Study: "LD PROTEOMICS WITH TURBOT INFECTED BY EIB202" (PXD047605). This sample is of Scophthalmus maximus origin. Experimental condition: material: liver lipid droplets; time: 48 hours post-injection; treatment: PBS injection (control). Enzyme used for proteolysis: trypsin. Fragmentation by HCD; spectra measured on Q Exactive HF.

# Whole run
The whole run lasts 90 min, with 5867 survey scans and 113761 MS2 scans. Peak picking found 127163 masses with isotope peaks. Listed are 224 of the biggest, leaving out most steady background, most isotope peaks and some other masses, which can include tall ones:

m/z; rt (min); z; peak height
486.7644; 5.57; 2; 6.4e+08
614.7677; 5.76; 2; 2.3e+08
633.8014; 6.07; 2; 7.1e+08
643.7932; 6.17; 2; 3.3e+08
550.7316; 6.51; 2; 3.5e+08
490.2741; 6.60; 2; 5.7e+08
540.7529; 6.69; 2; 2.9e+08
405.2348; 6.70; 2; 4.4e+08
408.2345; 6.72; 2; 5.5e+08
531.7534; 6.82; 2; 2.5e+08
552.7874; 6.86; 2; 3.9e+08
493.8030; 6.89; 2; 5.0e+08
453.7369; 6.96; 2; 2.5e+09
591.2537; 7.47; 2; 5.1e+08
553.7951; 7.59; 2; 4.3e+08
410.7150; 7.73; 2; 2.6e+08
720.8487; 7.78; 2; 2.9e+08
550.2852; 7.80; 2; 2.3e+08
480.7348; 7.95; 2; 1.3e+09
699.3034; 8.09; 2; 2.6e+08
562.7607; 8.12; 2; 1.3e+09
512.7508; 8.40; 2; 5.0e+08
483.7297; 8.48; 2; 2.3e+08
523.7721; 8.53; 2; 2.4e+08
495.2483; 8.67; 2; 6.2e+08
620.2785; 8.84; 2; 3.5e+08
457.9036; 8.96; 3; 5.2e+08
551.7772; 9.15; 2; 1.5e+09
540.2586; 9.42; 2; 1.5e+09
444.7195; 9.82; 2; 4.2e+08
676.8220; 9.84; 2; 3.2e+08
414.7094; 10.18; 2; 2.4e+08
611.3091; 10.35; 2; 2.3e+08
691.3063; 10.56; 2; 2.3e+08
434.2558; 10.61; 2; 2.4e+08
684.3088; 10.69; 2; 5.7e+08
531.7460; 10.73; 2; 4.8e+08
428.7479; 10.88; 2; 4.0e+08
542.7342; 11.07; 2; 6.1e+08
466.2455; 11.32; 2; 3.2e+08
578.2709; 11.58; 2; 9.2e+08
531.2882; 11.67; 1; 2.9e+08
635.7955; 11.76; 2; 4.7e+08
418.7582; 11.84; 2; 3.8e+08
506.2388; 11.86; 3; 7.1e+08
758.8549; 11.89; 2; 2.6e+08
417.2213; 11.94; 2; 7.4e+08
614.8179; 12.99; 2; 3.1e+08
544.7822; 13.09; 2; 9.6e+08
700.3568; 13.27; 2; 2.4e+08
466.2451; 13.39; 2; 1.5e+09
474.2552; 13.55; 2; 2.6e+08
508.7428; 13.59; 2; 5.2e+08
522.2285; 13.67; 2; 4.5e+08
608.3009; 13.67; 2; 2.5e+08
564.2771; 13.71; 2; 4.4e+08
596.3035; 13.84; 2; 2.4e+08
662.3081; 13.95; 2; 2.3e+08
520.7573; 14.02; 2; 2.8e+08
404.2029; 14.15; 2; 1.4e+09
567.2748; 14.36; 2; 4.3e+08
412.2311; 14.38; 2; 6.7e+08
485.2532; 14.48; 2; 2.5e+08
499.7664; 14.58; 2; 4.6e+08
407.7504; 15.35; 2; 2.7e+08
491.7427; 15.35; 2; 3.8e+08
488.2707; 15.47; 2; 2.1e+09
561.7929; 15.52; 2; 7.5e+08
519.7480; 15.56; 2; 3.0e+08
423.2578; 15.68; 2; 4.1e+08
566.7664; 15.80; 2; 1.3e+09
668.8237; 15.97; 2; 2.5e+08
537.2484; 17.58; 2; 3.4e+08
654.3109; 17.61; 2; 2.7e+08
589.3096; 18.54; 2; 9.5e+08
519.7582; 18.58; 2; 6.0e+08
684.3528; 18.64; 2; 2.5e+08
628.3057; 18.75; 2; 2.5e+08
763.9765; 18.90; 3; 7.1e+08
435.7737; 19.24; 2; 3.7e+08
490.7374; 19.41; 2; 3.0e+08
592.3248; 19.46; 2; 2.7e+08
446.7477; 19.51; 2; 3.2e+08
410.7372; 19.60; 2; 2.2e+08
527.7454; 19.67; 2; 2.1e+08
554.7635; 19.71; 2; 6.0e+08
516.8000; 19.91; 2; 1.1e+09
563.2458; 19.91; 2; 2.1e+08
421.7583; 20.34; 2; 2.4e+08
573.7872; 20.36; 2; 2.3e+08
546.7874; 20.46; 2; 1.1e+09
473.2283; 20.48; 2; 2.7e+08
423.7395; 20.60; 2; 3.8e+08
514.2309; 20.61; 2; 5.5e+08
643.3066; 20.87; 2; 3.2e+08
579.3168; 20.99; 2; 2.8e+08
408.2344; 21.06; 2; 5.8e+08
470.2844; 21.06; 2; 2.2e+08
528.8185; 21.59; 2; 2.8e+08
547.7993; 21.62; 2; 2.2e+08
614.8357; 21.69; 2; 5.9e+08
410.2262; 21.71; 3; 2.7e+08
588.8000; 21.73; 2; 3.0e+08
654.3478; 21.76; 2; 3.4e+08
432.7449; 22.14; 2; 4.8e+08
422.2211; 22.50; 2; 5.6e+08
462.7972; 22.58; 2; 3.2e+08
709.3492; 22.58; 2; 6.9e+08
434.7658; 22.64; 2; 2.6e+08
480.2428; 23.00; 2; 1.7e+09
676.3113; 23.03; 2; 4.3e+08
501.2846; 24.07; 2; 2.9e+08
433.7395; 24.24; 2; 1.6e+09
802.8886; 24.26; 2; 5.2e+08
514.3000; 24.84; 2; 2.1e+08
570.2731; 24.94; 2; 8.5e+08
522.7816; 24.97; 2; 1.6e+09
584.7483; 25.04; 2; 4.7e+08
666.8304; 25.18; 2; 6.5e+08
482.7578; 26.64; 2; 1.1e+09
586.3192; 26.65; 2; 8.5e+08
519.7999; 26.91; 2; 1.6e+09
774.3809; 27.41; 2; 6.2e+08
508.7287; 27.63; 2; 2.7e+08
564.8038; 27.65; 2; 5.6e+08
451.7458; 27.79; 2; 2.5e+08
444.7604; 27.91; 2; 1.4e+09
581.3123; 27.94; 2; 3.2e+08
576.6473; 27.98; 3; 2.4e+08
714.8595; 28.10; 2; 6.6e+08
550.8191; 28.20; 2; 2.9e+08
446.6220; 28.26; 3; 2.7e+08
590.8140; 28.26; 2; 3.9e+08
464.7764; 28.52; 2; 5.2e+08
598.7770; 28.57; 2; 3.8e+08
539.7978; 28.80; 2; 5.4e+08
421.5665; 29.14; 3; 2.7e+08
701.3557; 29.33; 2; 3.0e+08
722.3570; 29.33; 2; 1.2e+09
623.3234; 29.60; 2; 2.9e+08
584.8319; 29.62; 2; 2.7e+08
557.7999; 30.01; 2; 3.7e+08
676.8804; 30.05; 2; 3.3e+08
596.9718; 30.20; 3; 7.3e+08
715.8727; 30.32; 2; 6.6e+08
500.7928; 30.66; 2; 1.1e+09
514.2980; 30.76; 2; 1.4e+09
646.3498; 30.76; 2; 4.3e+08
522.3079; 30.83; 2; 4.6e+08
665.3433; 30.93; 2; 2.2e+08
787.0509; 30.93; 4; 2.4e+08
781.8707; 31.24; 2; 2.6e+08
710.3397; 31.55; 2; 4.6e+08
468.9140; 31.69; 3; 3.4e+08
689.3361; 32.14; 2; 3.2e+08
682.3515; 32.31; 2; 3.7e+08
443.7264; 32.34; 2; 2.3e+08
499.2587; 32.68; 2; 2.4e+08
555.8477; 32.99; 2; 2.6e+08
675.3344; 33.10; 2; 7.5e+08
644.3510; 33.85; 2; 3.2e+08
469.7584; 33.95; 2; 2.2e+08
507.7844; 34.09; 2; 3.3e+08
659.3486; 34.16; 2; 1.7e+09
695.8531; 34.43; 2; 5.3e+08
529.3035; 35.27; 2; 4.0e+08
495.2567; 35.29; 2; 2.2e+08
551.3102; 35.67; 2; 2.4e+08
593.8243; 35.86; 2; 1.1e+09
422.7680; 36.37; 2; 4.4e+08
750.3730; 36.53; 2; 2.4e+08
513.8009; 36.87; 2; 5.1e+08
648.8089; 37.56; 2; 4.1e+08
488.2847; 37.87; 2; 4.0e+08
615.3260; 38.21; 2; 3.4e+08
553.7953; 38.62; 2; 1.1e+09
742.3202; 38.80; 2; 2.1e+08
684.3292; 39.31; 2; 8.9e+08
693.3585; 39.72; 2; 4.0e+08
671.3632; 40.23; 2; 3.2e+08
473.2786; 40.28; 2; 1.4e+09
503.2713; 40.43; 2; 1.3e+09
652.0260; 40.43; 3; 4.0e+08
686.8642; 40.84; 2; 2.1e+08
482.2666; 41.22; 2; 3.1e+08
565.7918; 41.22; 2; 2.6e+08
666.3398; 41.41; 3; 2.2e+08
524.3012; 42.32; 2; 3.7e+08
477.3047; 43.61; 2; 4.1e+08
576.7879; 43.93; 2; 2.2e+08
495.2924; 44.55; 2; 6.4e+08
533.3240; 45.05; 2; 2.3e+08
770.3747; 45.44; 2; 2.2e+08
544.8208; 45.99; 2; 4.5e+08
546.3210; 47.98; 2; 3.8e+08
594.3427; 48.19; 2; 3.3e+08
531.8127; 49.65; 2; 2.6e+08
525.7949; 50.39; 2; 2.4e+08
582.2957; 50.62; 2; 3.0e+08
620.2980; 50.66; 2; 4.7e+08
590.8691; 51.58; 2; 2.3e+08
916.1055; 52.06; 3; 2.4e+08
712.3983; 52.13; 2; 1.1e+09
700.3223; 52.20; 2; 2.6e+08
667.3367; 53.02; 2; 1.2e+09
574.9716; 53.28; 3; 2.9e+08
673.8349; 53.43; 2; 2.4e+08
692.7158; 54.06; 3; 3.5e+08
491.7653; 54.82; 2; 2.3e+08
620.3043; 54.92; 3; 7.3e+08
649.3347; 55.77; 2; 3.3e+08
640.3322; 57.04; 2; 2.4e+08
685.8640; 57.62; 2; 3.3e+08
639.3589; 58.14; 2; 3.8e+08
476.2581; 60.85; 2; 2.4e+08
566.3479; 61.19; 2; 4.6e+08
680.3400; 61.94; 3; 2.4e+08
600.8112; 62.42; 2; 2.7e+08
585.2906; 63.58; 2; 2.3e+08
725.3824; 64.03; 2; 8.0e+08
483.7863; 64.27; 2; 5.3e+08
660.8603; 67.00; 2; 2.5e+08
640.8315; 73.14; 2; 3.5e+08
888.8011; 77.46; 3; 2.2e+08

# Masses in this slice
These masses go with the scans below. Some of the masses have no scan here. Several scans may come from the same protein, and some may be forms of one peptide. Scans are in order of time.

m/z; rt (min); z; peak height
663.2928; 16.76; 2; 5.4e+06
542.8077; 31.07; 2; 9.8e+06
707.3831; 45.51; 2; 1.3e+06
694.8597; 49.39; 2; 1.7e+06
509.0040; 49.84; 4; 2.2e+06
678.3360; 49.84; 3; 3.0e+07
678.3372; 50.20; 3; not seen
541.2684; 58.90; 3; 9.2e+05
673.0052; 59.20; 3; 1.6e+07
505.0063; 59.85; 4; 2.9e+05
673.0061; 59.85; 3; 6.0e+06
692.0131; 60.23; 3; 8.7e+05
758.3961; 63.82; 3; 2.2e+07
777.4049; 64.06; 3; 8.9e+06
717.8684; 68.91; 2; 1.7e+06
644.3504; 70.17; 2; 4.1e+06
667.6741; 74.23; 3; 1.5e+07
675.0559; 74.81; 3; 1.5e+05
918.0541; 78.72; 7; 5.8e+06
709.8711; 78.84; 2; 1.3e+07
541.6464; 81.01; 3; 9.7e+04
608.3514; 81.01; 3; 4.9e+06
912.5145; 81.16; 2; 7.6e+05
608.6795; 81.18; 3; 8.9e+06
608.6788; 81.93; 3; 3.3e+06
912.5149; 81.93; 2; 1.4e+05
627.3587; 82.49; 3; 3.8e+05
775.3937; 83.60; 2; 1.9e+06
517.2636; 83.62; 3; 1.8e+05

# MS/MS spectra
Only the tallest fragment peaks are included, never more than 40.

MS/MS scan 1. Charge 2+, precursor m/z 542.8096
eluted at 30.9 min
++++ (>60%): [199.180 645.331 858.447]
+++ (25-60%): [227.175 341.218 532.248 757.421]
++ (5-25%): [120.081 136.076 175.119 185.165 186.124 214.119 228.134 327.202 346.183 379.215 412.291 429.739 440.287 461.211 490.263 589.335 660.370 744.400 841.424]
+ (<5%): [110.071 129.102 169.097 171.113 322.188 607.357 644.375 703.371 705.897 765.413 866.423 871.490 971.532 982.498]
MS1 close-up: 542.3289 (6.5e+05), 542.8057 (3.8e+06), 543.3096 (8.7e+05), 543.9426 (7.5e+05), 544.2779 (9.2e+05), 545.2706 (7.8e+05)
Explained peaks:
y(1)	175.119
NV-CO internal	186.124
a(2)	199.180
NV internal	214.119
b(2)	227.175
IN internal	228.134
INV internal	327.202
b(3)	341.218
y(3)	346.183
a(4)	412.291
b(4)	440.287
y(4)	461.211
y(5)	532.248
y(6)	645.331
y(7)	744.400
y(8)-NH3	841.424
y(8)	858.447
y(9)	971.532
Best match: LINVLADNGR
Certainty: 99%
From: ATP synthase peripheral stalk subunit OSCP, mitochondrial (atp5po, A0A2U9C7U9)

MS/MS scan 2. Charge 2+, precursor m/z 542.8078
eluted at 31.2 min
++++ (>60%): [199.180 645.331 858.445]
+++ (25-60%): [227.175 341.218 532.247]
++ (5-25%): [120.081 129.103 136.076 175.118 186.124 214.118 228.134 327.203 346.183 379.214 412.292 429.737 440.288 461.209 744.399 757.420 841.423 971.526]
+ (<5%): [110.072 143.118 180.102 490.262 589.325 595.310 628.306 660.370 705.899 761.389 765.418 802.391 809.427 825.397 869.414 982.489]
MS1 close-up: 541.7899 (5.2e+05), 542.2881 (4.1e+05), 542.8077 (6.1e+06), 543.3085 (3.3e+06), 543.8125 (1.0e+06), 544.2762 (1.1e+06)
Same precursor as scan 1 and at about the same time. Shared peaks include scan 1's y(1), y(3), y(4), y(5), y(6), y(7), y(8) and y(9).
Explained peaks:
y(1)	175.118
NV-CO internal	186.124
a(2)	199.180
NV internal	214.118
b(2)	227.175
IN internal	228.134
INV internal	327.203
b(3)	341.218
y(3)	346.183
a(4)	412.292
b(4)	440.288
y(4)	461.209
y(5)	532.247
y(6)-NH3	628.306
y(6)	645.331
y(7)	744.399
y(8)-NH3	841.423
y(8)	858.445
y(9)	971.526
Best match: LINVLADNGR
Certainty: 99%
From: ATP synthase peripheral stalk subunit OSCP, mitochondrial (atp5po, A0A2U9C7U9)

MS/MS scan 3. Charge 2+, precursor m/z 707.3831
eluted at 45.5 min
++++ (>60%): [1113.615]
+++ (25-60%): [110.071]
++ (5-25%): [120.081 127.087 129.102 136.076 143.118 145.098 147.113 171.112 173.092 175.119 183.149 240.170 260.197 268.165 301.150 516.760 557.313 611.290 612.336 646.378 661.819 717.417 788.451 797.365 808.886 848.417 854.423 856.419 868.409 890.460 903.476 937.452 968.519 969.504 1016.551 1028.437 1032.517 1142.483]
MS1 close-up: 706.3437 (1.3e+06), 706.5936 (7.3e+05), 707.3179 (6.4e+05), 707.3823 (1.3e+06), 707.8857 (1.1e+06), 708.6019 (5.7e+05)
Explained peaks:
y(1)-H2O	129.102
a(2)	145.098
y(1)	147.113
b(2)	173.092
y(2)	260.197
b(3)	301.150
y(11)(2+)	557.313
y(12)-H2O(2+)	612.336
y(6)	646.378
y(7)	717.417
y(8)	788.451
y(9)	903.476
y(11)	1113.615
Best match: TAQPLDAASLADLK
Certainty: 99%
From: ATP synthase peripheral stalk subunit OSCP, mitochondrial (atp5po, A0A2U9C7U9)

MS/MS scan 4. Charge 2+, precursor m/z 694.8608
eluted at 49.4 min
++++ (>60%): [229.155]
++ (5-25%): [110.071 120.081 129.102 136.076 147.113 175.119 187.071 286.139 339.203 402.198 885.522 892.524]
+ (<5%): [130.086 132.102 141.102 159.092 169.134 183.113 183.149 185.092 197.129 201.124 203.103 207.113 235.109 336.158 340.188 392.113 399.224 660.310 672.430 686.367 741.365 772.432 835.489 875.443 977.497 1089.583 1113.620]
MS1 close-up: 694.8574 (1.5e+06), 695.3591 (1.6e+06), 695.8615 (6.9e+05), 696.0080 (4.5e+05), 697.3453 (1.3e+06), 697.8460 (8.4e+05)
Explained peaks:
y(1)	132.102
TV-H2O internal	183.113
TT-H2O internal	185.092
b(2)	187.071
TV internal	201.124
TT internal	203.103
y(2)	229.155
b(3)	286.139
y(3)-H2O	339.203
y(3)-NH3	340.188
b(4)	399.224
TTAQ internal	402.198
b(7)-H2O	741.365
Best match: GEVLC(cam)TVTTAQPL
Certainty: 99%
From: ATP synthase peripheral stalk subunit OSCP, mitochondrial (atp5po, A0A2U9C7U9)

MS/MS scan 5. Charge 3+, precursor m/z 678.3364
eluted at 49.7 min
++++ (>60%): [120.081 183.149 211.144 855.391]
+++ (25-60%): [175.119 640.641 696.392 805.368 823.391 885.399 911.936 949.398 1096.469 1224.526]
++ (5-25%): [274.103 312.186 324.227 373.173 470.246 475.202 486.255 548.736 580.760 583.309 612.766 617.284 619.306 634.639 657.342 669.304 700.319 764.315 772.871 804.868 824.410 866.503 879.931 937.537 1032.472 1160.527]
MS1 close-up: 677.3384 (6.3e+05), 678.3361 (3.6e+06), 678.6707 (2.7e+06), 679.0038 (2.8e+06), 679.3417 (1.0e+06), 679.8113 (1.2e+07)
Explained peaks:
Imm-F	120.081
y(1)	175.119
a(2)	183.149
b(2)	211.144
TGD internal	274.103
b(3)	324.227
TGDV internal	373.173
y(4)	470.246
y(8)(2+)	475.202
y(9)(2+)	548.736
PITGDV internal	583.309
y(11)(2+)	612.766
y(5)	617.284
y(18)(3+)	640.641
y(12)(2+)	669.304
b(7)	696.392
y(6)-CH4SO	700.319
y(6)	764.315
y(15)-CH4SO(2+)	772.871
y(15)(2+)	804.868
y(15)(2+) iso1	805.368
y(16)-CH4SO(2+)	823.391
y(16)(2+)	855.391
b(9)	866.503
y(17)-CH4SO(2+)	879.931
y(8)-CH4SO	885.399
y(17)(2+)	911.936
b(10)	937.537
y(8)	949.398
y(9)-CH4SO	1032.472
y(9)	1096.469
y(11)-CH4SO	1160.527
y(11)	1224.526
Best match: LPITGDVIGAFGQM(ox)M(ox)SAHR
Certainty: 99%
From: ATP synthase peripheral stalk subunit OSCP, mitochondrial (atp5po, A0A2U9C7U9)

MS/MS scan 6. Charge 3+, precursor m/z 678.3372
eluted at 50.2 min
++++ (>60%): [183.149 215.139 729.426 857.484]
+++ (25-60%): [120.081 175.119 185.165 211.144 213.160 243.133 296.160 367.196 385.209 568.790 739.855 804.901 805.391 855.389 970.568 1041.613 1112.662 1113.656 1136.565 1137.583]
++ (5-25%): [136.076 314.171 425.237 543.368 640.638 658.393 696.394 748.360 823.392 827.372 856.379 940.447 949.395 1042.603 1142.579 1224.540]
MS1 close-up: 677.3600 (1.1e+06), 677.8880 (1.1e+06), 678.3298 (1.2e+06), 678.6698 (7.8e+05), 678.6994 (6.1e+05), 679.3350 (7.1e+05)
Same precursor as scan 5 and at about the same time. Recurring here: that scan's b(2), b(7), y(1), y(8), y(11), y(16)(2+) and y(18)(3+).
Explained peaks:
Imm-F	120.081
y(1)	175.119
a(2)	183.149
b(2)	211.144
y(18)(3+)	640.638
b(7)	696.394
y(16)-CH4SO(2+)	823.392
y(16)(2+)	855.389
y(8)	949.395
y(11)	1224.540
Best match: LPITGDVIGAFGQM(ox)M(ox)SAHR
Certainty: 90%
From: ATP synthase peripheral stalk subunit OSCP, mitochondrial (atp5po, A0A2U9C7U9)
Probably co-isolated: EIAALQADLGVVR (2+, m/z 677.89): b(2) 243.133, b(3) 314.171, b(4) 385.209, y(6) 658.393, y(7) 729.426, y(8) 857.484, y(9) 970.568

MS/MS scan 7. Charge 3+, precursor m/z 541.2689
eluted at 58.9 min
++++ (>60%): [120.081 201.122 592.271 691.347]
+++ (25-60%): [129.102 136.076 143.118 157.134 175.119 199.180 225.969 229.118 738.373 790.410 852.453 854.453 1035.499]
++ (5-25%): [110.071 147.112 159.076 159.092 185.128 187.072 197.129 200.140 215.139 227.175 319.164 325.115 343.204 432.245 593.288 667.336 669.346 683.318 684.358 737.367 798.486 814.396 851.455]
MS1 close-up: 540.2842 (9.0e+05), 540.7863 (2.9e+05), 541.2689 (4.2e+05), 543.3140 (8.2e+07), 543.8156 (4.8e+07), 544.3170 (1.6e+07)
Explained peaks:
y(1)-H2O	129.102
y(1)	147.112
a(2)	159.076
b(2)	187.072
y(3)	319.164
y(4)	432.245
y(5)	592.271
y(6)	691.347
y(7)	790.410
y(10)	1035.499
Best match: ADSSILGGMVVC(cam)IGDK
Certainty: 99%
From: ATP synthase peripheral stalk subunit OSCP, mitochondrial (atp5po, A0A2U9C7U9)

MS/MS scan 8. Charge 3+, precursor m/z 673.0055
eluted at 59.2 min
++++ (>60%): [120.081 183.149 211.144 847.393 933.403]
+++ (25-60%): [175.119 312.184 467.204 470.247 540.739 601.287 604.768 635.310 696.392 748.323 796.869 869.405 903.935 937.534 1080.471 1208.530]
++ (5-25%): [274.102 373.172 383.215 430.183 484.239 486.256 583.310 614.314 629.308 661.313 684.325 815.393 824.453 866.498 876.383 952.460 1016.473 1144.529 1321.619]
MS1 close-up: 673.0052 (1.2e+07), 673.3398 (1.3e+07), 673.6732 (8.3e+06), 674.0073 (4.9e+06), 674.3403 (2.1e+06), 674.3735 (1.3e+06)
Relative to scan 5, the neutral mass is about 15.99 Da lighter. The peaks in common include that scan's b(2), b(7), b(9), b(10), y(1) and y(4). Moved by the same mass, divided by the ion's charge: that scan's y(5) to 601.287, y(6) to 748.323, y(8) to 933.403, y(8)(2+) to 467.204, y(9) to 1080.471.
Explained peaks:
Imm-F	120.081
y(1)	175.119
a(2)	183.149
b(2)	211.144
TGD internal	274.102
TGDV internal	373.172
y(3)	383.215
y(7)-NH3(2+)	430.183
y(8)(2+)	467.204
y(4)	470.247
PITGD internal	484.239
y(9)(2+)	540.739
PITGDV internal	583.310
y(5)	601.287
y(11)(2+)	604.768
y(12)-CH4SO(2+)	629.308
y(18)(3+)	635.310
y(12)(2+)	661.313
y(6)-CH4SO	684.325
b(7)	696.392
y(6)	748.323
y(15)(2+)	796.869
y(16)-CH4SO(2+)	815.393
y(16)(2+)	847.393
b(9)	866.498
y(8)-CH4SO	869.405
y(7)	876.383
y(17)(2+)	903.935
y(8)	933.403
b(10)	937.534
y(18)(2+)	952.460
y(9)-CH4SO	1016.473
y(9)	1080.471
y(11)-CH4SO	1144.529
y(11)	1208.530
y(12)	1321.619
Best match: LPITGDVIGAFGQM(ox)MSAHR
Certainty: 95%
Could also be: LPITGDVIGAFGQMM(ox)SAHR [5%]
Positional isomers that this scan does not fully resolve.
From: ATP synthase peripheral stalk subunit OSCP, mitochondrial (atp5po, A0A2U9C7U9)

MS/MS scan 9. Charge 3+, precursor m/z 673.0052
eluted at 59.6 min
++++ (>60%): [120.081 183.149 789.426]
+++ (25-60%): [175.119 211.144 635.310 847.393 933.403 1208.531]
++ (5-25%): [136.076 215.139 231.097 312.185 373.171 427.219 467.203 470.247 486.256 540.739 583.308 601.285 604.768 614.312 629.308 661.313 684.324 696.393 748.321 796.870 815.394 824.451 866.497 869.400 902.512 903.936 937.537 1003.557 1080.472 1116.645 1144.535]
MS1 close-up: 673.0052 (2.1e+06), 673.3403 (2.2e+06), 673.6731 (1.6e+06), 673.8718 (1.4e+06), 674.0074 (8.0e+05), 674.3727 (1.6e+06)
The same precursor as scan 8 and at about the same time. Recurring here: that scan's y(9)(2+), y(11), y(11)(2+), y(12)(2+), y(15)(2+), y(16)(2+), y(17)(2+) and y(18)(3+).
Explained peaks:
Imm-F	120.081
y(1)	175.119
a(2)	183.149
b(2)	211.144
IT internal	215.139
TGDV internal	373.171
y(8)(2+)	467.203
y(4)	470.247
y(9)(2+)	540.739
PITGDV internal	583.308
y(5)	601.285
y(11)(2+)	604.768
y(12)-CH4SO(2+)	629.308
y(18)(3+)	635.310
y(12)(2+)	661.313
y(6)-CH4SO	684.324
b(7)	696.393
y(6)	748.321
y(15)(2+)	796.870
y(16)-CH4SO(2+)	815.394
y(16)(2+)	847.393
b(9)	866.497
y(8)-CH4SO	869.400
y(17)(2+)	903.936
y(8)	933.403
b(10)	937.537
y(9)	1080.472
y(11)-CH4SO	1144.535
y(11)	1208.531
Best match: LPITGDVIGAFGQM(ox)MSAHR
Certainty: 90%
Could also be: LPITGDVIGAFGQMM(ox)SAHR [5%]
Positional isomers that this scan does not fully resolve.
From: ATP synthase peripheral stalk subunit OSCP, mitochondrial (atp5po, A0A2U9C7U9)
Probably co-isolated: TELTLPAGIEFR (2+, m/z 673.87): b(2) 231.097, y(7) 789.426, y(8) 902.512, y(9) 1003.557, y(10) 1116.645

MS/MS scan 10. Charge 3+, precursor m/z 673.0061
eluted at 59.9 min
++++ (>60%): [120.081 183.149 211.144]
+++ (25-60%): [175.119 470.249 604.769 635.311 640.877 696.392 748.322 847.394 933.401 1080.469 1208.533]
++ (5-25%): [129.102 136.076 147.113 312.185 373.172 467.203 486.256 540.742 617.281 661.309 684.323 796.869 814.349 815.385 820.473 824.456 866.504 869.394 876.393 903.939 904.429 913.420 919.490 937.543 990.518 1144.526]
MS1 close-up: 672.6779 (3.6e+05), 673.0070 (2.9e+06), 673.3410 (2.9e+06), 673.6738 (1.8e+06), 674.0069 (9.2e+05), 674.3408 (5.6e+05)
The same precursor as scan 8. A modification may sit on another residue here, which would move the fragments between the two sites. Recurring here: scan 8's y(9)(2+), y(11), y(11)(2+), y(12)(2+), y(15)(2+), y(16)(2+), y(17)(2+) and y(18)(3+).
Explained peaks:
Imm-F	120.081
y(1)	175.119
a(2)	183.149
b(2)	211.144
TGDV internal	373.172
y(8)(2+)	467.203
y(4)	470.249
y(9)(2+)	540.742
y(11)(2+)	604.769
y(5)	617.281
y(18)(3+)	635.311
y(12)(2+)	661.309
y(6)-CH4SO	684.323
b(7)	696.392
y(6)	748.322
y(15)(2+)	796.869
y(16)(2+)	847.394
b(9)	866.504
y(7)	876.393
y(17)(2+)	903.939
y(8)	933.401
b(10)	937.543
y(9)	1080.469
y(11)-CH4SO	1144.526
y(11)	1208.533
Best match: LPITGDVIGAFGQMM(ox)SAHR
Certainty: 95%
From: ATP synthase peripheral stalk subunit OSCP, mitochondrial (atp5po, A0A2U9C7U9)

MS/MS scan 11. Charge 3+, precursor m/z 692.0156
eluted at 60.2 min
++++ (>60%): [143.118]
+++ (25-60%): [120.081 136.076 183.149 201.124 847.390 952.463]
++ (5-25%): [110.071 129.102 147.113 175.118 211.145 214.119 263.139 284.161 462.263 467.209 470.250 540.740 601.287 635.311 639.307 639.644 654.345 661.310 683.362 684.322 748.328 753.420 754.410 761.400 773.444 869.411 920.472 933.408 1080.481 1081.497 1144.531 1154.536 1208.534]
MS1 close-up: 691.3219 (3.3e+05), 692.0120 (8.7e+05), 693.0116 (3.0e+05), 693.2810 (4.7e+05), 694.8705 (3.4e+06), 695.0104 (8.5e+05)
Compared with scan 10, this peptide measures about 57.03 Da heavier. The peaks in common include that scan's y(8), y(8)(2+), y(9), y(9)(2+), y(11), y(12)(2+), y(16)(2+) and y(18)(3+). Shifted by that mass: that scan's b(7) to 753.420.
Explained peaks:
Imm-H	110.071
Imm-F	120.081
a(1)	143.118
y(1)	175.118
PI-CO internal	183.149
PI internal	211.145
y(8)(2+)	467.209
y(4)	470.250
y(9)(2+)	540.740
y(5)	601.287
y(18)(3+)	635.311
b(6)	654.345
y(12)(2+)	661.310
y(6)-CH4SO	684.322
y(6)	748.328
b(7)	753.420
y(16)(2+)	847.390
y(8)-CH4SO	869.411
y(8)	933.408
y(18)(2+)	952.463
y(9)	1080.481
y(11)-CH4SO	1144.531
y(11)	1208.534
Best match: (cam)-LPITGDVIGAFGQM(ox)MSAHR
Certainty: 65%
Could also be: (cam)-LPITGDVIGAFGQMM(ox)SAHR [5%]; something unlisted [30%]
Positional isomers that this scan does not fully resolve.
From: ATP synthase peripheral stalk subunit OSCP, mitochondrial (atp5po, A0A2U9C7U9), if the peptide is right

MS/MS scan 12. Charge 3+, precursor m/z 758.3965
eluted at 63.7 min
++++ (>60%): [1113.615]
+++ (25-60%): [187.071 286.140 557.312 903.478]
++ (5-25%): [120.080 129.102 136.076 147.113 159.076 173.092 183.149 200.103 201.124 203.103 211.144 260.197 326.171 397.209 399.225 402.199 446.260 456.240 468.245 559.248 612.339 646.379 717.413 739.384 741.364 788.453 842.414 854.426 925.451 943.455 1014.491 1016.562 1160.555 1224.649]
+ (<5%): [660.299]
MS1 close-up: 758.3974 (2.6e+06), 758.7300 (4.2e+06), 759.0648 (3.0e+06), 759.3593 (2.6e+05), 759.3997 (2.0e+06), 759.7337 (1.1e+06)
Against scan 3, the neutral mass is about 859.42 Da heavier. Shared peaks include scan 3's y(1), y(2), y(6), y(7), y(8), y(9), y(11) and y(11)(2+). Moved by the same mass: that scan's b(3) to 1160.555 (b(11) here).
Explained peaks:
y(1)-H2O	129.102
y(1)	147.113
a(2)	159.076
TA internal	173.092
PL-CO internal	183.149
b(2)	187.071
AQ internal	200.103
TV internal	201.124
TT internal	203.103
PL internal	211.144
y(2)	260.197
b(3)	286.140
PLD internal	326.171
PLDA internal	397.209
b(4)	399.225
TTAQ internal	402.199
y(4)	446.260
PLDAA internal	468.245
y(11)(2+)	557.312
y(12)-H2O(2+)	612.339
y(6)	646.379
b(6)	660.299
y(7)	717.413
y(21)(3+)	739.384
b(7)-H2O	741.364
y(8)	788.453
b(8)-H2O	842.414
y(9)	903.478
b(9)-H2O	943.455
b(10)-H2O	1014.491
y(10)	1016.562
y(11)	1113.615
b(11)	1160.555
y(12)-NH3	1224.649
Best match: GEVLC(cam)TVTTAQPLDAASLADLK
Certainty: 99%
From: ATP synthase peripheral stalk subunit OSCP, mitochondrial (atp5po, A0A2U9C7U9)

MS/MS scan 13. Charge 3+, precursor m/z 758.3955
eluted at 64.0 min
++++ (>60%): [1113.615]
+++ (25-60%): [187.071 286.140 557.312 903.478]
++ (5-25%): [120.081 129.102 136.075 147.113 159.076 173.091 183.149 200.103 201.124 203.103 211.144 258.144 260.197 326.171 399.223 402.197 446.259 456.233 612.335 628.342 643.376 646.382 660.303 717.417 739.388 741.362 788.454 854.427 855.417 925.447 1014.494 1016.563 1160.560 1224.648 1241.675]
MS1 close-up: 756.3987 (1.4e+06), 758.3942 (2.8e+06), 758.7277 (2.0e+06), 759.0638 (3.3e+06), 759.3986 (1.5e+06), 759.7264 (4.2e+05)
The same precursor as scan 12 and at about the same time. Recurring here: scan 12's y(6), y(7), y(8), y(9), y(10), y(11), y(11)(2+) and y(21)(3+).
Explained peaks:
y(1)-H2O	129.102
y(1)	147.113
a(2)	159.076
TA internal	173.091
PL-CO internal	183.149
b(2)	187.071
AQ internal	200.103
TV internal	201.124
TT internal	203.103
PL internal	211.144
a(3)	258.144
y(2)	260.197
b(3)	286.140
PLD internal	326.171
b(4)	399.223
TTAQ internal	402.197
y(4)	446.259
y(11)(2+)	557.312
y(12)-H2O(2+)	612.335
y(6)	646.382
b(6)	660.303
y(7)	717.417
y(21)(3+)	739.388
b(7)-H2O	741.362
y(8)	788.454
y(9)	903.478
b(10)-H2O	1014.494
y(10)	1016.563
y(11)	1113.615
b(11)	1160.560
y(12)-NH3	1224.648
y(12)	1241.675
Best match: GEVLC(cam)TVTTAQPLDAASLADLK
Certainty: 99%
From: ATP synthase peripheral stalk subunit OSCP, mitochondrial (atp5po, A0A2U9C7U9)

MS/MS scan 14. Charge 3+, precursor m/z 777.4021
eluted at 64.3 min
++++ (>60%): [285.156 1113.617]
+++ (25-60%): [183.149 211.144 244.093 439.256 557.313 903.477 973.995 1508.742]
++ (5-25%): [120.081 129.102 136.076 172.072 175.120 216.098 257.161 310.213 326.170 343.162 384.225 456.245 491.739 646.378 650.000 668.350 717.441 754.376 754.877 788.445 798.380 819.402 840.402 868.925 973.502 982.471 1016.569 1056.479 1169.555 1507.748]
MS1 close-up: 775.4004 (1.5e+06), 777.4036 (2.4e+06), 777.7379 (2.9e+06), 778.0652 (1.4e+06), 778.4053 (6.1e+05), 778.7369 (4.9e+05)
Explained peaks:
y(1)-H2O	129.102
a(2)	216.098
b(2)	244.093
PLD internal	326.170
b(3)	343.162
b(4)	456.245
y(11)(2+)	557.313
y(6)	646.378
y(8)	788.445
b(7)-H2O	798.380
y(9)	903.477
y(10)	1016.569
y(11)	1113.617
Best match: (cam)-GEVLC(cam)TVTTAQPLDAASLADLK
Certainty: 35%
Could also be: something unlisted [65%]
From: ATP synthase peripheral stalk subunit OSCP, mitochondrial (atp5po, A0A2U9C7U9), if the peptide is right

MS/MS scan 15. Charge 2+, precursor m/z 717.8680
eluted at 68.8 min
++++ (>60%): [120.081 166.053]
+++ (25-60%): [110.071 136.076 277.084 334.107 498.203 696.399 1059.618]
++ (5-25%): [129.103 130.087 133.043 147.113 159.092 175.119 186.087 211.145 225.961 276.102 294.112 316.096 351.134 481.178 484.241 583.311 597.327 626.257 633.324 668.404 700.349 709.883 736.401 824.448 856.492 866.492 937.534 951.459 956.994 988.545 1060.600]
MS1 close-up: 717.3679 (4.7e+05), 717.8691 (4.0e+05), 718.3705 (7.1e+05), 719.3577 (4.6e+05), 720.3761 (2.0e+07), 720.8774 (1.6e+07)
Against scan 9, the neutral mass is about 582.27 Da lighter. Recurring here: scan 9's b(2), b(7), b(9) and b(10). Moved by the same mass: that scan's y(6) to 166.053 (y(1) here), y(8) to 351.134 (y(3) here), y(9) to 498.203 (y(4) here), y(11) to 626.257 (y(6) here).
Explained peaks:
Imm-F	120.081
y(1)	166.053
GQ internal	186.087
b(2)	211.145
y(2)-H2O	276.102
y(2)-NH3	277.084
y(2)	294.112
y(3)-NH3	334.107
y(3)	351.134
y(4)-NH3	481.178
PITGD internal	484.241
y(4)	498.203
PITGDV internal	583.311
b(6)	597.327
y(6)	626.257
b(7)	696.399
b(9)	866.492
b(10)	937.534
Best match: LPITGDVIGAFGQM(ox)
Certainty: 99%
From: ATP synthase peripheral stalk subunit OSCP, mitochondrial (atp5po, A0A2U9C7U9)

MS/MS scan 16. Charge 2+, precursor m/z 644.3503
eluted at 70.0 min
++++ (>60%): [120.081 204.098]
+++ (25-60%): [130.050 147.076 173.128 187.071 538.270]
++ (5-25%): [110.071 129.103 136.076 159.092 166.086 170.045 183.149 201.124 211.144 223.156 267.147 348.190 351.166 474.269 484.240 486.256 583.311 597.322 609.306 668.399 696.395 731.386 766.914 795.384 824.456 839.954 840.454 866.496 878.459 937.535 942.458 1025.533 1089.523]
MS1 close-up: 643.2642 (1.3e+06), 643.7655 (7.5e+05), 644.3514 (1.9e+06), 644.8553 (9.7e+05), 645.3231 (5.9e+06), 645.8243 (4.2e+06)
Compared with scan 15, this peptide measures about 147.04 Da lighter. Shared peaks include scan 15's b(2), b(6), b(7), b(9) and b(10). Moved by the same mass: that scan's y(2) to 147.076 (y(1) here), y(3) to 204.098 (y(2) here), y(4) to 351.166 (y(3) here).
Explained peaks:
Imm-F	120.081
y(1)-NH3	130.050
y(1)	147.076
a(2)	183.149
y(2)-NH3	187.071
y(2)	204.098
b(2)	211.144
y(3)	351.166
PITGD internal	484.240
PITGDV internal	583.311
b(6)	597.322
a(7)	668.399
b(7)	696.395
b(9)	866.496
b(10)	937.535
Best match: LPITGDVIGAFGQ
Certainty: 99%
From: ATP synthase peripheral stalk subunit OSCP, mitochondrial (atp5po, A0A2U9C7U9)

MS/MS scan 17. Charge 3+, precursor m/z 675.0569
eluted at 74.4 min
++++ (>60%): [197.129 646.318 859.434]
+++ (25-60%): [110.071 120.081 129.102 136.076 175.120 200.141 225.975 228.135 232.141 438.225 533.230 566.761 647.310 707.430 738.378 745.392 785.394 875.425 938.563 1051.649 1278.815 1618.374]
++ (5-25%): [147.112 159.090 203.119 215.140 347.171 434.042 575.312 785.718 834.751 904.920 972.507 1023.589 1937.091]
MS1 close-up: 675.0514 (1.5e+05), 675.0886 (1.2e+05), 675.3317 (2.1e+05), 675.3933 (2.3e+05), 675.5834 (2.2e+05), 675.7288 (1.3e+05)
Explained peaks:
y(1)	175.120
b(2)	200.141
y(2)	232.141
y(3)	347.171
y(5)	533.230
y(6)	646.318
y(7)	745.392
y(8)	859.434
b(9)	938.563
y(9)	972.507
b(10)	1051.649
Best match: AKLSPITINLINVLADN(deam)GR
Certainty: 99%
From: ATP synthase peripheral stalk subunit OSCP, mitochondrial (atp5po, A0A2U9C7U9)

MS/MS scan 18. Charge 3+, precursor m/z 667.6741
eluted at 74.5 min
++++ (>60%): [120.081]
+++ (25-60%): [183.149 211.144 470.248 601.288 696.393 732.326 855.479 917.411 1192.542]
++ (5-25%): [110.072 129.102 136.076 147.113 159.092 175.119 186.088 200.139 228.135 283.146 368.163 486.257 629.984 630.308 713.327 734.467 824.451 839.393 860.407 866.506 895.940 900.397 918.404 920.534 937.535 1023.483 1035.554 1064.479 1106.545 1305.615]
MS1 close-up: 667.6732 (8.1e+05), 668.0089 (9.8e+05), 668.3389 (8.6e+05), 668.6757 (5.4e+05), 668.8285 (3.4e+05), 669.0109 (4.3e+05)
Against scan 9, this peptide measures about 15.99 Da lighter. The peaks in common include scan 9's b(2), b(7), b(9), b(10), y(1), y(4) and y(5). Moved by the same mass, divided by the ion's charge: that scan's y(6) to 732.326, y(8) to 917.411, y(9) to 1064.479, y(11) to 1192.542, y(16)(2+) to 839.393.
Explained peaks:
Imm-H	110.072
Imm-F	120.081
y(1)	175.119
a(2)	183.149
GQ internal	186.088
b(2)	211.144
y(4)	470.248
y(5)	601.288
y(18)(3+)	629.984
b(7)	696.393
y(6)	732.326
y(16)(2+)	839.393
b(9)	866.506
y(17)(2+)	895.940
y(8)	917.411
b(10)	937.535
y(9)	1064.479
y(11)	1192.542
y(12)	1305.615
Best match: LPITGDVIGAFGQMMSAHR
Certainty: 99%
From: ATP synthase peripheral stalk subunit OSCP, mitochondrial (atp5po, A0A2U9C7U9)

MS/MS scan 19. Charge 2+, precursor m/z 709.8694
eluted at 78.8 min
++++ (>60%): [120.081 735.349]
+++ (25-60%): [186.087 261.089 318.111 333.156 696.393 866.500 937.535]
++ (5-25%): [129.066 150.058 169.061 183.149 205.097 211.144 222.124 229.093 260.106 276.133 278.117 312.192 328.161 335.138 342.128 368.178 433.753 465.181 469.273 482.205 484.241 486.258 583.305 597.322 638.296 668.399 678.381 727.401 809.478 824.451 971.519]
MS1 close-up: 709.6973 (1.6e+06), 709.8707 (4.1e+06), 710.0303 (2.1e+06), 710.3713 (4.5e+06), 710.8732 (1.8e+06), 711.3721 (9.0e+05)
Relative to scan 15, this peptide measures about 16.00 Da lighter. Shared peaks include scan 15's b(2), b(6), b(7), b(9) and b(10). Moved by the same mass: scan 15's y(1) to 150.058, y(2) to 278.117, y(3) to 335.138, y(4) to 482.205.
Explained peaks:
Imm-F	120.081
GA internal	129.066
y(1)	150.058
a(2)	183.149
GQ internal	186.087
FG internal	205.097
b(2)	211.144
y(2)-H2O	260.106
y(2)-NH3	261.089
GAF internal	276.133
y(2)	278.117
PIT internal	312.192
y(3)-NH3	318.111
FGQ internal	333.156
y(3)	335.138
y(4)-NH3	465.181
y(4)	482.205
PITGD internal	484.241
PITGDV internal	583.305
b(6)	597.322
a(7)	668.399
b(7)-H2O	678.381
b(7)	696.393
b(8)	809.478
b(9)	866.500
b(10)	937.535
Best match: LPITGDVIGAFGQM
Certainty: 99%
From: ATP synthase peripheral stalk subunit OSCP, mitochondrial (atp5po, A0A2U9C7U9)

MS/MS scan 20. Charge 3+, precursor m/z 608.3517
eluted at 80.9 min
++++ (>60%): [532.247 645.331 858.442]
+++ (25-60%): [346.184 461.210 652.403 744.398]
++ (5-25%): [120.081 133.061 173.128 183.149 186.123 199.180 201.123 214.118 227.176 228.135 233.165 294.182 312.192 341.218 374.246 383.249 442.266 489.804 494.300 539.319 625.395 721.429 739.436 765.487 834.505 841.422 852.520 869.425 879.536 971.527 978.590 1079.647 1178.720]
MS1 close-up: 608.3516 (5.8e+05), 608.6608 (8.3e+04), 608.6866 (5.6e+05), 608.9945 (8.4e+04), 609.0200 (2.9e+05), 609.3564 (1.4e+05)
Against scan 1, the neutral mass is about 738.43 Da heavier. Shared peaks include that scan's y(3), y(4), y(5), y(6), y(7), y(8) and y(9). Moved by the same mass: scan 1's b(3) to 1079.647 (b(10) here), b(4) to 1178.720 (b(11) here).
Explained peaks:
a(2)	173.128
NV-CO internal	186.123
LI-CO internal	199.180
b(2)	201.123
NV internal	214.118
LI internal	227.176
IN internal	228.135
PIT-H2O internal	294.182
PIT internal	312.192
INL internal	341.218
y(3)	346.184
ITIN internal	442.266
y(4)	461.210
b(5)-H2O	494.300
y(5)	532.247
PITIN internal	539.319
b(6)	625.395
y(6)	645.331
PITINL internal	652.403
b(7)-H2O	721.429
b(7)	739.436
y(7)	744.398
b(8)-H2O	834.505
y(8)-NH3	841.422
b(8)	852.520
y(8)	858.442
y(9)	971.527
b(10)	1079.647
b(11)	1178.720
Best match: LSPITINLINVLADNGR
Certainty: 99%
From: ATP synthase peripheral stalk subunit OSCP, mitochondrial (atp5po, A0A2U9C7U9)

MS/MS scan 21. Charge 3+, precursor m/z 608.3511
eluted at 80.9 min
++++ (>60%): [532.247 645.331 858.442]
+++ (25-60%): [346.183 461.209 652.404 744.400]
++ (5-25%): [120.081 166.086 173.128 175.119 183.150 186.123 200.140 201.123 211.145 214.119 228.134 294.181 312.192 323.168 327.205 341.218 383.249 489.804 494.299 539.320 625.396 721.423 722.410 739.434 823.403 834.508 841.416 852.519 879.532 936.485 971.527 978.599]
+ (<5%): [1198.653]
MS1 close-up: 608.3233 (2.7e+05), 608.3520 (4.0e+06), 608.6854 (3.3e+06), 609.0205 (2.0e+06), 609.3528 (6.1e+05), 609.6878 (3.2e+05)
Same precursor as scan 20 and at about the same time. The peaks in common include that scan's b(8), y(3), y(4), y(5), y(6), y(7), y(8) and y(9).
Explained peaks:
a(2)	173.128
y(1)	175.119
PI-CO internal	183.150
NV-CO internal	186.123
IN-CO internal	200.140
b(2)	201.123
PI internal	211.145
NV internal	214.119
IN internal	228.134
PIT-H2O internal	294.181
PIT internal	312.192
y(6)(2+)	323.168
INV internal	327.205
INL internal	341.218
y(3)	346.183
y(4)	461.209
b(5)-H2O	494.299
y(5)	532.247
PITIN internal	539.320
b(6)	625.396
y(6)	645.331
PITINL internal	652.404
b(7)-H2O	721.423
b(7)-NH3	722.410
b(7)	739.434
y(7)	744.400
b(8)-H2O	834.508
y(8)-NH3	841.416
b(8)	852.519
y(8)	858.442
y(9)	971.527
y(11)	1198.653
Best match: LSPITINLINVLADNGR
Certainty: 99%
From: ATP synthase peripheral stalk subunit OSCP, mitochondrial (atp5po, A0A2U9C7U9)

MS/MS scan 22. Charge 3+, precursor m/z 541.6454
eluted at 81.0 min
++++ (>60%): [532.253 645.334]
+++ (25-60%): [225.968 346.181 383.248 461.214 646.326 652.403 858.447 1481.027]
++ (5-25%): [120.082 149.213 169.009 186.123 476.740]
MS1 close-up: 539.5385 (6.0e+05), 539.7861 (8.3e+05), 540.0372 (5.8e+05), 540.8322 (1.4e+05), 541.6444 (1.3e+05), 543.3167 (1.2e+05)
Against scan 21, the neutral mass is about 200.12 Da lighter. The two peak together, so the shorter may have broken off the longer in the ion source. The peaks in common include scan 21's y(3), y(4), y(5), y(6) and y(8). Shifted by that mass: that scan's b(8) to 652.403 (b(6) here).
Explained peaks:
y(3)	346.181
y(4)	461.214
y(5)	532.253
y(6)	645.334
b(6)	652.403
y(8)	858.447
Best match: PITINLINVLADNGR
Certainty: 90%
From: ATP synthase peripheral stalk subunit OSCP, mitochondrial (atp5po, A0A2U9C7U9)

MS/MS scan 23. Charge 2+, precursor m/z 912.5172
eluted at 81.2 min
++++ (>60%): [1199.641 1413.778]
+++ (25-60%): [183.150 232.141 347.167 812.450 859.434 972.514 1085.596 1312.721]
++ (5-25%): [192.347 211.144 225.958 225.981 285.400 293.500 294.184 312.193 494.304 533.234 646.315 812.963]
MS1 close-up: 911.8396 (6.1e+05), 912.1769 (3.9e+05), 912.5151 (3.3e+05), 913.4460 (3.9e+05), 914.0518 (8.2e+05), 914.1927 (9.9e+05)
Relative to scan 20, this peptide measures about 0.99 Da heavier. Shifted by that mass: scan 20's y(3) to 347.167, y(5) to 533.234, y(6) to 646.315, y(8) to 859.434, y(9) to 972.514.
Explained peaks:
PI-CO internal	183.150
PI internal	211.144
y(2)	232.141
PIT-H2O internal	294.184
PIT internal	312.193
y(3)	347.167
b(5)-H2O	494.304
y(5)	533.234
y(6)	646.315
y(15)(2+)	812.450
y(8)	859.434
y(9)	972.514
y(10)	1085.596
y(11)	1199.641
y(12)	1312.721
y(13)	1413.778
Best match: LSPITINLINVLADN(deam)GR
Certainty: 99%
From: ATP synthase peripheral stalk subunit OSCP, mitochondrial (atp5po, A0A2U9C7U9)

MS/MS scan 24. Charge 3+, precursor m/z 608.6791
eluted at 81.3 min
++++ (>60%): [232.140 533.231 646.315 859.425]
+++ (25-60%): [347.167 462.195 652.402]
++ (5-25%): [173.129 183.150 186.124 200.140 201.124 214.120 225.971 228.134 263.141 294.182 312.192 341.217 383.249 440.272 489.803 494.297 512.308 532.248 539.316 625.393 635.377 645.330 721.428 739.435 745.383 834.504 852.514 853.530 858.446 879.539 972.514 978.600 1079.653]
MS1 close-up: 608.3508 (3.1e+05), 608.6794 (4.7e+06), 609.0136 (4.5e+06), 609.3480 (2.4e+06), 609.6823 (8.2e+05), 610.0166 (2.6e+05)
Same neutral mass as scan 23, in a different charge state and at about the same time. Recurring here: that scan's y(2), y(3), y(5), y(6), y(8) and y(9).
Explained peaks:
a(2)	173.129
NV-CO internal	186.124
IN-CO internal	200.140
b(2)	201.124
NV internal	214.120
IN internal	228.134
y(2)	232.140
PIT-H2O internal	294.182
PIT internal	312.192
INL internal	341.217
y(3)	347.167
y(4)	462.195
b(5)-H2O	494.297
b(5)	512.308
y(5)	533.231
PITIN internal	539.316
b(6)	625.393
y(6)	646.315
PITINL internal	652.402
b(7)-H2O	721.428
b(7)	739.435
y(7)	745.383
b(8)-H2O	834.504
b(8)	852.514
y(8)	859.425
y(9)	972.514
b(10)	1079.653
Best match: LSPITINLINVLADN(deam)GR
Certainty: 99%
From: ATP synthase peripheral stalk subunit OSCP, mitochondrial (atp5po, A0A2U9C7U9)

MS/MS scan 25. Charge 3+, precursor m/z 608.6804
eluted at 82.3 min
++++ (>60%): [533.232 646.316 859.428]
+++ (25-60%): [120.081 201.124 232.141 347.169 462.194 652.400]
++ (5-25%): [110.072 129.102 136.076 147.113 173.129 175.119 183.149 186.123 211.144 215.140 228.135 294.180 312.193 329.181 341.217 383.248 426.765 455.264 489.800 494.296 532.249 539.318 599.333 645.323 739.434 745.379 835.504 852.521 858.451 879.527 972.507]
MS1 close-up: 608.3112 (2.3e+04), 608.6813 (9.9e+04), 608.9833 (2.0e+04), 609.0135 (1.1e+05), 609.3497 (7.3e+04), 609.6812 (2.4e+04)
Same neutral mass as scan 23, at another charge. The peaks in common include scan 23's y(2), y(3), y(5), y(6), y(8) and y(9).
Explained peaks:
a(2)	173.129
y(1)	175.119
PI-CO internal	183.149
b(2)	201.124
PI internal	211.144
IT internal	215.140
IN internal	228.135
y(2)	232.141
PIT-H2O internal	294.180
PIT internal	312.193
TIN internal	329.181
INL internal	341.217
y(3)	347.169
NLIN internal	455.264
y(4)	462.194
b(5)-H2O	494.296
y(5)	533.232
PITIN internal	539.318
y(6)	646.316
PITINL internal	652.400
b(7)	739.434
y(7)	745.379
b(8)	852.521
y(8)	859.428
y(9)	972.507
Best match: LSPITINLINVLADN(deam)GR
Certainty: 99%
From: ATP synthase peripheral stalk subunit OSCP, mitochondrial (atp5po, A0A2U9C7U9)

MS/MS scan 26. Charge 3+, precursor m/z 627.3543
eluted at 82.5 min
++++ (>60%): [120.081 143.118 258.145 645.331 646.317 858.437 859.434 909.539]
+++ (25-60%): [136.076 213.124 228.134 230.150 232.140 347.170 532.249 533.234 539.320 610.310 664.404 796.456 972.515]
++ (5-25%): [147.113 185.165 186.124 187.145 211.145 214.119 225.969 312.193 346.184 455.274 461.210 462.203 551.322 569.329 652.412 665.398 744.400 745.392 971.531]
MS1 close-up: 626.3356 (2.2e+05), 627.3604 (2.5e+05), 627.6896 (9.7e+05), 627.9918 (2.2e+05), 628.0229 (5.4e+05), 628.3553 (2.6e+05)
Explained peaks:
a(1)	143.118
NV-CO internal	186.124
PI internal	211.145
NV internal	214.119
IN internal	228.134
a(2)	230.150
y(2)	232.140
b(2)	258.145
PIT internal	312.193
y(3)	346.184
y(4)	461.210
y(5)	532.249
PITIN internal	539.320
b(5)-H2O	551.322
b(5)	569.329
y(6)	645.331
b(6)-H2O	664.404
y(7)	744.400
b(7)	796.456
y(8)	858.437
y(8) iso1	859.434
b(8)	909.539
y(9)	971.531
Best match: (cam)-LSPITINLINVLADNGR
Certainty: 35%
Could also be: something unlisted [65%]
From: ATP synthase peripheral stalk subunit OSCP, mitochondrial (atp5po, A0A2U9C7U9), if the peptide is right

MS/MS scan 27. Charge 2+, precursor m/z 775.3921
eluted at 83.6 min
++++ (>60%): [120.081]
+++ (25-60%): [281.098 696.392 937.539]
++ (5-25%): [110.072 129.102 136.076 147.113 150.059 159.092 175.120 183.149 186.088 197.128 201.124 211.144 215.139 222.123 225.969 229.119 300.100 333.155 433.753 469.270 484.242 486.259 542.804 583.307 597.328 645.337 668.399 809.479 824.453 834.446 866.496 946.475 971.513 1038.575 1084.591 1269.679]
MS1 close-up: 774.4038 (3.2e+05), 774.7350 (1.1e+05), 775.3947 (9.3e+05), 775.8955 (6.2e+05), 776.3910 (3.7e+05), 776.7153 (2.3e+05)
Against scan 19, the neutral mass is about 131.05 Da heavier. Shared peaks include scan 19's b(2), b(6), b(7), b(8), b(9), b(10) and y(1).
Explained peaks:
Imm-F	120.081
y(1)	150.059
a(2)	183.149
GQ internal	186.088
IT-H2O internal	197.128
b(2)	211.144
IT internal	215.139
y(2)	281.098
FGQ internal	333.155
PITGD internal	484.242
PITGDV internal	583.307
b(6)	597.328
a(7)	668.399
b(7)	696.392
b(8)	809.479
b(9)	866.496
b(10)	937.539
b(11)	1084.591
b(13)	1269.679
Best match: LPITGDVIGAFGQMM
Certainty: 98%
From: ATP synthase peripheral stalk subunit OSCP, mitochondrial (atp5po, A0A2U9C7U9)

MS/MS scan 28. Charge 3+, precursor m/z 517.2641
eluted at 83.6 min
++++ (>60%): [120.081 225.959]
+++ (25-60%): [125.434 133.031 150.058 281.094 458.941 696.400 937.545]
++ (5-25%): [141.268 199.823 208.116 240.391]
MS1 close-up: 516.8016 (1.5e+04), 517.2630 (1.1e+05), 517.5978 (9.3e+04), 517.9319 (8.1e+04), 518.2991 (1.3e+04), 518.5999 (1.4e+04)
Same neutral mass as scan 27, at another charge and at about the same time. The peaks in common include scan 27's b(7), b(10), y(1) and y(2).
Explained peaks:
Imm-F	120.081
y(1)	150.058
y(2)	281.094
b(7)	696.400
b(10)	937.545
Best match: LPITGDVIGAFGQMM
Certainty: 90%
From: ATP synthase peripheral stalk subunit OSCP, mitochondrial (atp5po, A0A2U9C7U9)

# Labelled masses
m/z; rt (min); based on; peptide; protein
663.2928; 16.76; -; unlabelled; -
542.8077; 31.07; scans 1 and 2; LINVLADNGR; atp5po
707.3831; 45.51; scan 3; TAQPLDAASLADLK; atp5po
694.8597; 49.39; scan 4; GEVLC(cam)TVTTAQPL; atp5po
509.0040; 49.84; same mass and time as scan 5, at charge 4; LPITGDVIGAFGQM(ox)M(ox)SAHR; atp5po
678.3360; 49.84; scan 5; LPITGDVIGAFGQM(ox)M(ox)SAHR; atp5po
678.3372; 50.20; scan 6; LPITGDVIGAFGQM(ox)M(ox)SAHR; atp5po
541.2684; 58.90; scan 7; ADSSILGGMVVC(cam)IGDK; atp5po
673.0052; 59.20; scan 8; LPITGDVIGAFGQM(ox)MSAHR (site uncertain); atp5po
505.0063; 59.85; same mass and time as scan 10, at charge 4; LPITGDVIGAFGQMM(ox)SAHR; atp5po
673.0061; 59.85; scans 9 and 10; LPITGDVIGAFGQMM(ox)SAHR; atp5po
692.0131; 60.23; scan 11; (cam)-LPITGDVIGAFGQM(ox)MSAHR (uncertain); atp5po, if the peptide is right
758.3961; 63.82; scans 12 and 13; GEVLC(cam)TVTTAQPLDAASLADLK; atp5po
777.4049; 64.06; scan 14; (cam)-GEVLC(cam)TVTTAQPLDAASLADLK (only a guess); atp5po, if the peptide is right
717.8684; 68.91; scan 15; LPITGDVIGAFGQM(ox); atp5po
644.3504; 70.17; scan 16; LPITGDVIGAFGQ; atp5po
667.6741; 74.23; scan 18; LPITGDVIGAFGQMMSAHR; atp5po
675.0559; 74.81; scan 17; AKLSPITINLINVLADN(deam)GR; atp5po
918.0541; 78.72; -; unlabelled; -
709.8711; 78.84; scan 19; LPITGDVIGAFGQM; atp5po
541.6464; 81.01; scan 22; PITINLINVLADNGR; atp5po
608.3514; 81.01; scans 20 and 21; LSPITINLINVLADNGR; atp5po
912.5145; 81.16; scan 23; LSPITINLINVLADN(deam)GR; atp5po
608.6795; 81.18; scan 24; LSPITINLINVLADN(deam)GR; atp5po
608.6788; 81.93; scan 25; LSPITINLINVLADN(deam)GR; atp5po
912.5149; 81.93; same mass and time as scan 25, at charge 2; LSPITINLINVLADN(deam)GR; atp5po
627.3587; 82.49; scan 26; (cam)-LSPITINLINVLADNGR (only a guess); atp5po, if the peptide is right
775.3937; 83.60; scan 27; LPITGDVIGAFGQMM; atp5po
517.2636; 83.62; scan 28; LPITGDVIGAFGQMM; atp5po

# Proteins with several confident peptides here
- Scans 1, 2, 3, 4, 5, 6, 7, 8, 9, 10, 12, 13, 15, 16, 17, 18, 19, 20, 21, 22, 23, 24, 25, 27 and 28: 12 peptides of ATP synthase peripheral stalk subunit OSCP, mitochondrial (atp5po, A0A2U9C7U9). These scans cover residues 129-188 and 207-222 of its 242 residues. Scans 11, 14 and 26 may belong here too.